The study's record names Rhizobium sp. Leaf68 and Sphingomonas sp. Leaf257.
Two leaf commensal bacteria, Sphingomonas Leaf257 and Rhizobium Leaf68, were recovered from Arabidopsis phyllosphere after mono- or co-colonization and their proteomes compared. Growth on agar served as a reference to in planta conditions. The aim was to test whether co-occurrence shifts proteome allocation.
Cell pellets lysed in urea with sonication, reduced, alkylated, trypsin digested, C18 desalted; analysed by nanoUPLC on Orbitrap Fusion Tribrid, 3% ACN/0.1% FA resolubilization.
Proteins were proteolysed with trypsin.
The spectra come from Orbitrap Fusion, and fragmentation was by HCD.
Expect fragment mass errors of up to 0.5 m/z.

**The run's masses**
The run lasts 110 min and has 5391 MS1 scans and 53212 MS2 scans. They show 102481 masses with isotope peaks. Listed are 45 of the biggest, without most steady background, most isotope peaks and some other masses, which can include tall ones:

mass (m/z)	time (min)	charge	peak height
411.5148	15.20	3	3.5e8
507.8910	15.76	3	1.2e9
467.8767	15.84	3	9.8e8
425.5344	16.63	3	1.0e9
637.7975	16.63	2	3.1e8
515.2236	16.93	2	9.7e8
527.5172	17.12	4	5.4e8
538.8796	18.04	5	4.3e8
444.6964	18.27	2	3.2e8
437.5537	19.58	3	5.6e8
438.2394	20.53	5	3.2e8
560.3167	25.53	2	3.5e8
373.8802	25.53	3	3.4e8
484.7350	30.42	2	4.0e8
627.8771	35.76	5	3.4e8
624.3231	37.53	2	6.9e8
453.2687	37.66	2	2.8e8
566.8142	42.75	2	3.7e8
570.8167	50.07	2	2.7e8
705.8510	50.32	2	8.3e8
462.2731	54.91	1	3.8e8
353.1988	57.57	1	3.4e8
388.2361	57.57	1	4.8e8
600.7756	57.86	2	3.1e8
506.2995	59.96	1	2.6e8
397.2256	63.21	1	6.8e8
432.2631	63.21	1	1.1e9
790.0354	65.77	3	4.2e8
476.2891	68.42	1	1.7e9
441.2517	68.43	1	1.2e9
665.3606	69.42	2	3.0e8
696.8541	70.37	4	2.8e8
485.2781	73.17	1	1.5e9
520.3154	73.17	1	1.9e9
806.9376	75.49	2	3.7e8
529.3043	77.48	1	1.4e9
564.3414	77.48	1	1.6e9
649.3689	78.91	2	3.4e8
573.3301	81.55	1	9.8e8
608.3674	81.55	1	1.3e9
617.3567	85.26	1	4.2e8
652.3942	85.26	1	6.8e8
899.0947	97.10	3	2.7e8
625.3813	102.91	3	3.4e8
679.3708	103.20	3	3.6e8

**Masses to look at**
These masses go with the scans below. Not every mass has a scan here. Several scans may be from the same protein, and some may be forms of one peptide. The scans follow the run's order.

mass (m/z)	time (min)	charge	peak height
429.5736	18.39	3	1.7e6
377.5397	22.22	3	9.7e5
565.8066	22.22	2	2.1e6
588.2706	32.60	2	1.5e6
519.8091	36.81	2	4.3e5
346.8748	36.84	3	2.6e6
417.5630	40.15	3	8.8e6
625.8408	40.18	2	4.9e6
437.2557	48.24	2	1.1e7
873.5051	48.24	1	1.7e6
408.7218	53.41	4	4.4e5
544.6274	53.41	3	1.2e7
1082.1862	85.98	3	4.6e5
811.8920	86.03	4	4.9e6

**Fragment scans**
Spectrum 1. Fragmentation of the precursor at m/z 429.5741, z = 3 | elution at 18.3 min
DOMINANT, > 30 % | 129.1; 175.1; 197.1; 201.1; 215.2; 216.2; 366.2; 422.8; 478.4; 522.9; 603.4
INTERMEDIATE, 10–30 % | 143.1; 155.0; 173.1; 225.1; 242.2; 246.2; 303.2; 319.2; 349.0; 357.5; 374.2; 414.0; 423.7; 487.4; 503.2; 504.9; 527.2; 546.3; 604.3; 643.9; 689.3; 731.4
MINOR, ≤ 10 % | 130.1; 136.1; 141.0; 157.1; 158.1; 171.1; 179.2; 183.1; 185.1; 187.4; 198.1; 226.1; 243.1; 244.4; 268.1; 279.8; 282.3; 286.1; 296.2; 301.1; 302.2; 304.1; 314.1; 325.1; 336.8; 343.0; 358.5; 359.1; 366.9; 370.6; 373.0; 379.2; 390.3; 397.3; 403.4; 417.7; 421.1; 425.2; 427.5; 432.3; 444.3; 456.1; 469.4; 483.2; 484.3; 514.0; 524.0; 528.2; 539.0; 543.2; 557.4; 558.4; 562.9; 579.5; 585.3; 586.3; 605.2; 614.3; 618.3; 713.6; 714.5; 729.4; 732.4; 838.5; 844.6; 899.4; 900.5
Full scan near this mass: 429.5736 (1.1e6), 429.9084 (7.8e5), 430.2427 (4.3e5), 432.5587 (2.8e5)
Best candidate: ELAELKGDGAKR
Probability: 0.99
Could also be: none found
From: Hemerythrin domain-containing protein (N4G62_02650, A0ABU5LLZ1, Sphingomonas sanguinis)
Fragment matches:
* 175.1 = y1 +R
* 303.2 = y2 +K
* 374.2 = y3 +A
* 546.3 = y5 +DG
* 603.4 = y6 +G
* 302.2 = y6^2+
* 731.4 = y7 +K
* 366.2 = y7^2+
* 844.6 = y8 +L
* 422.8 = y8^2+
* 487.4 = y9^2+ +E
* 522.9 = y10^2+ +A
* 349.0 = y10^3+
* 314.1 = b3 +ELA
* 414.0 = y8-18^2+
* 478.4 = y9-18^2+
* 225.1 = b2-18
* 296.2 = b3-18
* 425.2 = b4-18
* 215.2 = a2
* 604.3 = y6 iso1
* 732.4 = y7 iso1

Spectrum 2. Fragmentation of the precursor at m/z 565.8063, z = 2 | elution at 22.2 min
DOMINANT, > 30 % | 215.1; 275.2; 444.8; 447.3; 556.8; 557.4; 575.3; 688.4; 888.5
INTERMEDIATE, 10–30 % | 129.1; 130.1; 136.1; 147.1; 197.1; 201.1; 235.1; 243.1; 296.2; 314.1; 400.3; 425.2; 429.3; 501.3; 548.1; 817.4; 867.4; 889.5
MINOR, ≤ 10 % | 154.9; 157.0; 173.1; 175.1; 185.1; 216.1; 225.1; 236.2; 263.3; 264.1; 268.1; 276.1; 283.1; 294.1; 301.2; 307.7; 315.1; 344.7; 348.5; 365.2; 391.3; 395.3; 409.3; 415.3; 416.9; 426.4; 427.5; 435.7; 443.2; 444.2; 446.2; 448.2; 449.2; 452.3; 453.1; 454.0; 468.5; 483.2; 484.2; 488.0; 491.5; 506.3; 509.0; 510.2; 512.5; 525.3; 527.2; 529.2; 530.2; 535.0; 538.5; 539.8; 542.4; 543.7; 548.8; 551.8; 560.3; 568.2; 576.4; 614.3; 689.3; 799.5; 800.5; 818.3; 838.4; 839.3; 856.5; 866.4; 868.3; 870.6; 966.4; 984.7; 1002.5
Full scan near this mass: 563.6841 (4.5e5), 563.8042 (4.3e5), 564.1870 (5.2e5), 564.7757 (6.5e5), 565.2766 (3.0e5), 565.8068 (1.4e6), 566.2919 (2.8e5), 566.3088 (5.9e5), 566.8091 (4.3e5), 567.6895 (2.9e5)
Compared with scan 1, the neutral mass is about 156.10 Da lighter. Recurring here: that scan's b3. Shifted by that mass, divided by the ion's charge: scan 1's y2 to 147.1 (y1 here), y6 to 447.3 (y5 here), y7 to 575.3 (y6 here), y8 to 688.4 (y7 here), y10^2+ to 444.8 (y9^2+ here).
Best candidate: ELAELKGDGAK
Probability: 0.99
Could also be: none found
From: Hemerythrin domain-containing protein (N4G62_02650, A0ABU5LLZ1, Sphingomonas sanguinis)
Fragment matches:
* 147.1 = y1 +K
* 275.2 = y3 +GA
* 447.3 = y5 +GD
* 575.3 = y6 +K
* 688.4 = y7 +L
* 817.4 = y8 +E
* 888.5 = y9 +A
* 444.8 = y9^2+
* 501.3 = y10^2+ +L
* 243.1 = b2 +EL
* 314.1 = b3 +A
* 443.2 = b4 +E
* 856.5 = b8
* 129.1 = y1-18
* 201.1 = y2-17
* 799.5 = y8-18
* 400.3 = y8-18^2+
* 225.1 = b2-18
* 296.2 = b3-18
* 425.2 = b4-18
* 838.4 = b8-18
* 966.4 = b10-18
* 215.1 = a2
* 415.3 = a4
* 556.8 = precursor-18^2+
* 448.2 = y5 iso1
* 576.4 = y6 iso1
* 689.3 = y7 iso1
* 818.3 = y8 iso1
* 839.3 = b8-18 iso1
* 889.5 = y9 iso1

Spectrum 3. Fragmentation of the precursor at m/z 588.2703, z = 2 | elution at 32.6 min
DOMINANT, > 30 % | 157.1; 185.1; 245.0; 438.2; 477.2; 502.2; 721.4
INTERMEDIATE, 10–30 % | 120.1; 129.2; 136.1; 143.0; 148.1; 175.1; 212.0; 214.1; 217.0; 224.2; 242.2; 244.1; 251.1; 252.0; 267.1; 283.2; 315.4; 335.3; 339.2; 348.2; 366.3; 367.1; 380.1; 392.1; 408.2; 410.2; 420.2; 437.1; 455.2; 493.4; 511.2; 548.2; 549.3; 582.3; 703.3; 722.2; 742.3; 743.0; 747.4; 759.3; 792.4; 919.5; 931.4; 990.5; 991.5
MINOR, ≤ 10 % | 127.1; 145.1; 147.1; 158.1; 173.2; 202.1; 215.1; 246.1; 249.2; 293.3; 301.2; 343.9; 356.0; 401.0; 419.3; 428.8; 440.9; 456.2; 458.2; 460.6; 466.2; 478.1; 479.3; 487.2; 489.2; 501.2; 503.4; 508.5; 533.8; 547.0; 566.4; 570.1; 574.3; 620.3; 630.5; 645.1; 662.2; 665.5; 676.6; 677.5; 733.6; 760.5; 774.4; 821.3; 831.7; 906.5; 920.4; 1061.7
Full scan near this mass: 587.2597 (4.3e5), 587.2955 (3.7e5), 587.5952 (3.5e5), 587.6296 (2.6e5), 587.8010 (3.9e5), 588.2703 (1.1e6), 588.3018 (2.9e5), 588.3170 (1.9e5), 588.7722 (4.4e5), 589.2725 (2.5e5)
Best candidate: N[Deamidated]GPNAPIHEPE
Probability: 0.98
Could also be: none found
From: DUF1508 domain-containing protein (HKX05_08250, A0A7Y7QSS0, Sphingomonas sanguinis)
Fragment matches:
* 148.1 = y1 +E
* 245.0 = y2 +P
* 511.2 = y4 +HE
* 721.4 = y6 +PI
* 792.4 = y7 +A
* 906.5 = y8 +N
* 502.2 = y9^2+ +P
* 173.2 = b2 +N[Deamidated]G
* 455.2 = b5 +PNA
* 931.4 = b9
* 366.3 = b4-18
* 367.1 = b4-17
* 437.1 = b5-18
* 438.2 = b5-17
* 145.1 = a2
* 242.2 = a3
* 722.2 = y6 iso1

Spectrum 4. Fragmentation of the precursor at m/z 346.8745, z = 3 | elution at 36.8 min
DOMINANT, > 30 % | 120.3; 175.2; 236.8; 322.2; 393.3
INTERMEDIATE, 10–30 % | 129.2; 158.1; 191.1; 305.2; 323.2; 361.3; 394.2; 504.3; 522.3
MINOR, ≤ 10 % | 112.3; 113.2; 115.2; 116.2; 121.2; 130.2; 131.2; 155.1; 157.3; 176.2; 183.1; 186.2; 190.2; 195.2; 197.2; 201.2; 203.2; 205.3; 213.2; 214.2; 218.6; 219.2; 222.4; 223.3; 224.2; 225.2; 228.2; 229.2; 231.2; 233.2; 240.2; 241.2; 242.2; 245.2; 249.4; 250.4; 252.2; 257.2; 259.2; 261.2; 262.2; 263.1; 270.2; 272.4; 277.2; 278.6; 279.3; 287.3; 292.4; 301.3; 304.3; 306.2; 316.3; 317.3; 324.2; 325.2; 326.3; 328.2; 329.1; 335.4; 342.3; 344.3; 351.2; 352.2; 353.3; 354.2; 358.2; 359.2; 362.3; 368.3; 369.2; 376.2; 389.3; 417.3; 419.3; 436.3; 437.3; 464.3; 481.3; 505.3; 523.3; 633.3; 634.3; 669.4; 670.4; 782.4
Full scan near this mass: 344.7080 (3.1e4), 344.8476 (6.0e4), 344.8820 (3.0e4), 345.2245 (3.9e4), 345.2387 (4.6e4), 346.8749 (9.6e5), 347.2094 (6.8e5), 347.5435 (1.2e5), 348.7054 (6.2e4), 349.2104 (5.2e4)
Best candidate: KKLFEAFR
Probability: 0.99
Could also be: none found
From: Hemerythrin domain-containing protein (N4G62_02650, A0ABU5LLZ1, Sphingomonas sanguinis)
Fragment matches:
* 175.2 = y1 +R
* 322.2 = y2 +F
* 393.3 = y3 +A
* 522.3 = y4 +E
* 669.4 = y5 +F
* 782.4 = y6 +L
* 257.2 = b2 +KK
* 129.2 = b2^2+
* 158.1 = y1-17
* 305.2 = y2-17
* 504.3 = y4-18
* 120.3 = immonium F
* 394.2 = y3 iso1
* 523.3 = y4 iso1
* 670.4 = y5 iso1

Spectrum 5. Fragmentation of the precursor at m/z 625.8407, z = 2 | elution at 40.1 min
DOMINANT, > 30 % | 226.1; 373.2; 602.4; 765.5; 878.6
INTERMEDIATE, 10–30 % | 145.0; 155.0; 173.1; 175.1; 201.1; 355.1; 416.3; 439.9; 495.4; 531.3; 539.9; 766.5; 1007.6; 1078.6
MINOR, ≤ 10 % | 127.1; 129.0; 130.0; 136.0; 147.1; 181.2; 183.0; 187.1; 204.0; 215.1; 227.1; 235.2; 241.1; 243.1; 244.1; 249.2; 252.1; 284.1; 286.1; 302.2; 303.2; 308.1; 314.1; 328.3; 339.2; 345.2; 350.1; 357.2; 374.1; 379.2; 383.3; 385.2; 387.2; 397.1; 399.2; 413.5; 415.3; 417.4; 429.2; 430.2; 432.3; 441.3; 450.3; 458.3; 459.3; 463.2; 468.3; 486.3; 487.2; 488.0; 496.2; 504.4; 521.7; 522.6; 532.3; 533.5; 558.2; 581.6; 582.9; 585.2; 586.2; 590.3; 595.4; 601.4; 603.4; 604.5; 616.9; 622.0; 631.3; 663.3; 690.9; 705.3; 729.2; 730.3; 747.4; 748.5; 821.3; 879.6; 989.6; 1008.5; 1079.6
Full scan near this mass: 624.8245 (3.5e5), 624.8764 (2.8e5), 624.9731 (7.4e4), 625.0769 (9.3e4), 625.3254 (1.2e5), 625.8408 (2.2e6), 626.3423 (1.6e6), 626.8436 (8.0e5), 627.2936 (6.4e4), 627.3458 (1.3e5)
Best candidate: ATAEIYADLKR
Probability: 0.99
Could also be: none found
From: Hemerythrin domain-containing protein (N4G62_02650, A0ABU5LLZ1, Sphingomonas sanguinis)
Fragment matches:
* 175.1 = y1 +R
* 303.2 = y2 +K
* 416.3 = y3 +L
* 531.3 = y4 +D
* 602.4 = y5 +A
* 765.5 = y6 +Y
* 383.3 = y6^2+
* 878.6 = y7 +I
* 439.9 = y7^2+
* 1007.6 = y8 +E
* 504.4 = y8^2+
* 1078.6 = y9 +A
* 539.9 = y9^2+
* 590.3 = y10^2+ +T
* 173.1 = b2 +AT
* 244.1 = b3 +A
* 373.2 = b4 +E
* 486.3 = b5 +I
* 286.1 = y2-17
* 747.4 = y6-18
* 748.5 = y6-17
* 989.6 = y8-18
* 495.4 = y8-18^2+
* 155.0 = b2-18
* 226.1 = b3-18
* 355.1 = b4-18
* 468.3 = b5-18
* 145.0 = a2
* 345.2 = a4
* 458.3 = a5
* 616.9 = precursor-18^2+
* 136.0 = immonium Y
* 374.1 = b4 iso1
* 417.4 = y3 iso1
* 487.2 = b5 iso1
* 532.3 = y4 iso1
* 603.4 = y5 iso1
* 766.5 = y6 iso1
* 879.6 = y7 iso1
* 1008.5 = y8 iso1
* 1079.6 = y9 iso1

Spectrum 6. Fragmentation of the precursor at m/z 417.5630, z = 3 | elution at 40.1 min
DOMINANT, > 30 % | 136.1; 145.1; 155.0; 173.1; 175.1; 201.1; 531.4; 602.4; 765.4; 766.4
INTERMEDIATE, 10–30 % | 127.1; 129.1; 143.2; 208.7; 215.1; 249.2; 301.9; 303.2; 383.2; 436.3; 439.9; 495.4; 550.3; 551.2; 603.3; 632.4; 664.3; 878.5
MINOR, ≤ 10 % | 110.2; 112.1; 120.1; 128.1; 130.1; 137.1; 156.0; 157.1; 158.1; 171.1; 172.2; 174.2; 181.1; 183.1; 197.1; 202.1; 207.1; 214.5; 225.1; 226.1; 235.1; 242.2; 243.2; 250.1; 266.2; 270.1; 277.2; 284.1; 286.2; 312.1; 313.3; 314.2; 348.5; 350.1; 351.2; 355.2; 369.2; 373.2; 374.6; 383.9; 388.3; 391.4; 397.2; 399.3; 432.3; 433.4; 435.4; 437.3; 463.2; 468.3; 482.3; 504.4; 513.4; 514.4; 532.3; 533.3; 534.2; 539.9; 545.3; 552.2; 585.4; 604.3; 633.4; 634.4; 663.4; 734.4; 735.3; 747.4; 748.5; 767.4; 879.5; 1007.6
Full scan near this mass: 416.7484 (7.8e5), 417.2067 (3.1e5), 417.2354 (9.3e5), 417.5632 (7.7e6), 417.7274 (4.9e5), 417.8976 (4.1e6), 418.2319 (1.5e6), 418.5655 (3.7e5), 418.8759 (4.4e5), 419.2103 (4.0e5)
Same neutral mass as scan 5, at another charge and at about the same time. Recurring here: that scan's y5, y6, y6^2+, y7, y7^2+, y8, y8^2+ and y9^2+.
Best candidate: ATAEIYADLKR
Probability: 0.99
Could also be: none found
From: Hemerythrin domain-containing protein (N4G62_02650, A0ABU5LLZ1, Sphingomonas sanguinis)
Fragment matches:
* 175.1 = y1 +R
* 303.2 = y2 +K
* 208.7 = y3^2+ +L
* 531.4 = y4 +D
* 602.4 = y5 +A
* 301.9 = y5^2+
* 765.4 = y6 +Y
* 383.2 = y6^2+
* 878.5 = y7 +I
* 439.9 = y7^2+
* 1007.6 = y8 +E
* 504.4 = y8^2+
* 539.9 = y9^2+ +A
* 173.1 = b2 +AT
* 373.2 = b4 +AE
* 157.1 = y1-18
* 286.2 = y2-17
* 399.3 = y3-17
* 495.4 = y8-18^2+
* 155.0 = b2-18
* 226.1 = b3-18
* 355.2 = b4-18
* 468.3 = b5-18
* 145.1 = a2
* 136.1 = immonium Y
* 532.3 = y4 iso1
* 603.3 = y5 iso1
* 766.4 = y6 iso1
* 879.5 = y7 iso1

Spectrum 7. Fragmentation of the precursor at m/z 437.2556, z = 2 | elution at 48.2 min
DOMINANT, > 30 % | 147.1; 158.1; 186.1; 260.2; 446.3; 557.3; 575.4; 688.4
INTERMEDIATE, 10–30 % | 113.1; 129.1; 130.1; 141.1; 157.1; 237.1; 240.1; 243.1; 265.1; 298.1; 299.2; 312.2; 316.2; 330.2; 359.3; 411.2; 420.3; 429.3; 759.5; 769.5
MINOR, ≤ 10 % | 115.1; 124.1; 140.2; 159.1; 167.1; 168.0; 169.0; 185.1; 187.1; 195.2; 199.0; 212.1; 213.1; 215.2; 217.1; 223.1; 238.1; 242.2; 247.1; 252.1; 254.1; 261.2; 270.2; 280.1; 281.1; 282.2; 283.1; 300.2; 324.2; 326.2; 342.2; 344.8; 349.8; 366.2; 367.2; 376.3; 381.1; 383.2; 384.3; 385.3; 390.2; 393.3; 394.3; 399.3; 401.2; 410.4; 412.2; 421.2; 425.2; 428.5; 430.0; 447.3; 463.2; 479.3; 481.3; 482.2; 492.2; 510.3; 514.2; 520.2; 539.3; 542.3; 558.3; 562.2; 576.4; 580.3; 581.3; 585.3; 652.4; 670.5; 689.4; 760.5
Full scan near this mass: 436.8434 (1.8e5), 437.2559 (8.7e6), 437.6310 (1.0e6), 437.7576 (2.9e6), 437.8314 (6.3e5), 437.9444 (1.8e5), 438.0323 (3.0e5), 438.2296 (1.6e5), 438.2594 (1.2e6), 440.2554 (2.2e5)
Best candidate: NAIESVLK
Probability: 0.99
Could also be: none found
From: DUF1508 domain-containing protein (HKX05_08250, A0A7Y7QSS0, Sphingomonas sanguinis)
Fragment matches:
* 147.1 = y1 +K
* 260.2 = y2 +L
* 359.3 = y3 +V
* 446.3 = y4 +S
* 575.4 = y5 +E
* 688.4 = y6 +I
* 759.5 = y7 +A
* 186.1 = b2 +NA
* 299.2 = b3 +I
* 129.1 = y1-18
* 242.2 = y2-18
* 243.1 = y2-17
* 670.5 = y6-18
* 169.0 = b2-17
* 281.1 = b3-18
* 282.2 = b3-17
* 411.2 = b4-17
* 158.1 = a2
* 412.2 = b4-17 iso1
* 447.3 = y4 iso1
* 576.4 = y5 iso1
* 689.4 = y6 iso1
* 760.5 = y7 iso1

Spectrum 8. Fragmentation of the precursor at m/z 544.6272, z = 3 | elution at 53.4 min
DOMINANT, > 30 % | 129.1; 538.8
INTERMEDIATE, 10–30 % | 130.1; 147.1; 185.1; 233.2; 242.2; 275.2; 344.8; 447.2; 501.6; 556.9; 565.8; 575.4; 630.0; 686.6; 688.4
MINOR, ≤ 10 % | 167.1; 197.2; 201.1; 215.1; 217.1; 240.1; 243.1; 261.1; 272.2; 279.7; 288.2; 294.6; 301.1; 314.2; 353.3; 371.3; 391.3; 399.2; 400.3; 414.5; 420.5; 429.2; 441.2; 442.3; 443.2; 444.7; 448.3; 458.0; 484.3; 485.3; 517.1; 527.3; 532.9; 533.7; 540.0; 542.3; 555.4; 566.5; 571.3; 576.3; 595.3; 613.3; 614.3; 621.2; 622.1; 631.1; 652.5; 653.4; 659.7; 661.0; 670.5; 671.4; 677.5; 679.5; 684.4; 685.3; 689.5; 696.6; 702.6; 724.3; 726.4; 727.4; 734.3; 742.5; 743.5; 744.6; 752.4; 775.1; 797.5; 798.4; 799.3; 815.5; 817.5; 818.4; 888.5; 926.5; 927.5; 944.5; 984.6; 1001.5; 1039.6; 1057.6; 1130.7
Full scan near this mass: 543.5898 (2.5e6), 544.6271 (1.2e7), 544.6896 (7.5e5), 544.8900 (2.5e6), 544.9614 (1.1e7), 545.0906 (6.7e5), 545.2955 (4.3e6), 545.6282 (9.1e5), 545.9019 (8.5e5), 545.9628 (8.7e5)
Compared with scan 2, the neutral mass is about 501.26 Da heavier. Recurring here: scan 2's y1, y3, y5, y6, y7, y8 and y9. Moved by the same mass: that scan's b3 to 815.5 (b7 here), b4 to 944.5 (b8 here).
Best candidate: EMLKELAELKGDGAK
Probability: 0.99
Could also be: none found
From: Hemerythrin domain-containing protein (N4G62_02650, A0ABU5LLZ1, Sphingomonas sanguinis)
Fragment matches:
* 147.1 = y1 +K
* 275.2 = y3 +GA
* 447.2 = y5 +GD
* 575.4 = y6 +K
* 688.4 = y7 +L
* 344.8 = y7^2+
* 817.5 = y8 +E
* 888.5 = y9 +A
* 1001.5 = y10 +L
* 1130.7 = y11 +E
* 565.8 = y11^2+
* 630.0 = y12^2+ +K
* 686.6 = y13^2+ +L
* 458.0 = y13^3+
* 261.1 = b2 +EM
* 815.5 = b7
* 944.5 = b8 +E
* 1057.6 = b9 +L
* 679.5 = b12^2+ +KGD
* 129.1 = y1-18
* 201.1 = y2-17
* 429.2 = y5-18
* 556.9 = y11-18^2+
* 613.3 = b5-18
* 726.4 = b6-18
* 797.5 = b7-18
* 926.5 = b8-18
* 1039.6 = b9-18
* 670.5 = b12-18^2+
* 233.2 = a2
* 501.6 = y10^2+ or y14^3+
* 538.8 = precursor-18^3+
* 448.3 = y5 iso1
* 576.3 = y6 iso1
* 689.5 = y7 iso1
* 818.4 = y8 iso1

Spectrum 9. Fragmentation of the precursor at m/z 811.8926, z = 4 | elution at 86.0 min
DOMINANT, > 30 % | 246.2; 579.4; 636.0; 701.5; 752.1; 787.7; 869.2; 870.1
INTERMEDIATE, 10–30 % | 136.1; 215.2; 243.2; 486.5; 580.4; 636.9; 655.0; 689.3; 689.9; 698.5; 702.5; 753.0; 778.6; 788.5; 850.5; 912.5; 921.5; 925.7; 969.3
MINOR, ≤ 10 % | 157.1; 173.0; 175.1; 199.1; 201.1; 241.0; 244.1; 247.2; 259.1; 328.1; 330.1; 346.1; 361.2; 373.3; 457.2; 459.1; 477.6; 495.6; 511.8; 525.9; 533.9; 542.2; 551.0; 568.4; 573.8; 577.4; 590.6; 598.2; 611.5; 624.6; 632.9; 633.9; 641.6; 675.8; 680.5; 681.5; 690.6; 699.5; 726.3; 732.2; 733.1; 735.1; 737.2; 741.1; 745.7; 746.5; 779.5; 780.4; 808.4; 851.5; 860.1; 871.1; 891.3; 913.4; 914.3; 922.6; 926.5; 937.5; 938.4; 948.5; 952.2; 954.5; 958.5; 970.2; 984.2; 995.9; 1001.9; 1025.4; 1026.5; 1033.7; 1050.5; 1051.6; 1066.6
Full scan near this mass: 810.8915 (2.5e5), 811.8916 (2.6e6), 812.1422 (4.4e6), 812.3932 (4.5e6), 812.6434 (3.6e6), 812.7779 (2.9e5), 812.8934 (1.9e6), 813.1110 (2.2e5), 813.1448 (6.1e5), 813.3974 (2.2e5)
Best candidate: IEIQSHAAAEEESLYATMLGEPELRDDAR
Probability: 0.99
Could also be: none found
From: Hemerythrin domain-containing protein (N4G62_02650, A0ABU5LLZ1, Sphingomonas sanguinis)
Fragment matches:
* 175.1 = y1 +R
* 246.2 = y2 +A
* 361.2 = y3 +D
* 486.5 = y8^2+
* 551.0 = y9^2+ +E
* 579.4 = y10^2+ +G
* 636.0 = y11^2+ +L
* 701.5 = y12^2+ +M
* 752.1 = y13^2+ +T
* 787.7 = y14^2+ +A
* 869.2 = y15^2+ +Y
* 925.7 = y16^2+ +L
* 969.3 = y17^2+ +S
* 1033.7 = y18^2+ +E
* 243.2 = b2 +IE
* 850.5 = b8
* 921.5 = b9 +A
* 1050.5 = b10 +E
* 590.6 = b11^2+ +E
* 655.0 = b12^2+ +E
* 698.5 = b13^2+ +S
* 778.6 = y14-18^2+
* 860.1 = y15-18^2+
* 215.2 = a2
* 136.1 = immonium Y
* 851.5 = b8 iso1
* 1051.6 = b10 iso1

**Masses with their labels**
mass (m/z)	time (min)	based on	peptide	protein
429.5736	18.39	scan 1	ELAELKGDGAKR	Hemerythrin domain-containing protein (A0ABU5LLZ1)
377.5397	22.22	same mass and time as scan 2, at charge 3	ELAELKGDGAK	Hemerythrin domain-containing protein (A0ABU5LLZ1)
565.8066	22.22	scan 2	ELAELKGDGAK	Hemerythrin domain-containing protein (A0ABU5LLZ1)
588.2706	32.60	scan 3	N[Deamidated]GPNAPIHEPE	DUF1508 domain-containing protein (A0A7Y7QSS0)
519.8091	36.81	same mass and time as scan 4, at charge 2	KKLFEAFR	Hemerythrin domain-containing protein (A0ABU5LLZ1)
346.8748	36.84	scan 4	KKLFEAFR	Hemerythrin domain-containing protein (A0ABU5LLZ1)
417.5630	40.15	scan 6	ATAEIYADLKR	Hemerythrin domain-containing protein (A0ABU5LLZ1)
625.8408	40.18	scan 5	ATAEIYADLKR	Hemerythrin domain-containing protein (A0ABU5LLZ1)
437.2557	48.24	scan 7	NAIESVLK	DUF1508 domain-containing protein (A0A7Y7QSS0)
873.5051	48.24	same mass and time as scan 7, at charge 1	NAIESVLK	DUF1508 domain-containing protein (A0A7Y7QSS0)
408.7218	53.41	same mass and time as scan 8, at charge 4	EMLKELAELKGDGAK	Hemerythrin domain-containing protein (A0ABU5LLZ1)
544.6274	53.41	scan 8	EMLKELAELKGDGAK	Hemerythrin domain-containing protein (A0ABU5LLZ1)
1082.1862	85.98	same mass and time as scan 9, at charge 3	IEIQSHAAAEEESLYATMLGEPELRDDAR	Hemerythrin domain-containing protein (A0ABU5LLZ1)
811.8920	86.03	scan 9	IEIQSHAAAEEESLYATMLGEPELRDDAR	Hemerythrin domain-containing protein (A0ABU5LLZ1)

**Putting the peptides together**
- Scans 1, 2, 4, 5, 6, 8 and 9: 6 peptides of Hemerythrin domain-containing protein (N4G62_02650, A0ABU5LLZ1, Sphingomonas sanguinis). These scans cover residues 2-12 and 19-71 of its 161 residues.
- Scans 3 and 7: 2 peptides of DUF1508 domain-containing protein (HKX05_08250, A0A7Y7QSS0, Sphingomonas sanguinis). These scans cover residues 40-58 of its 58 residues.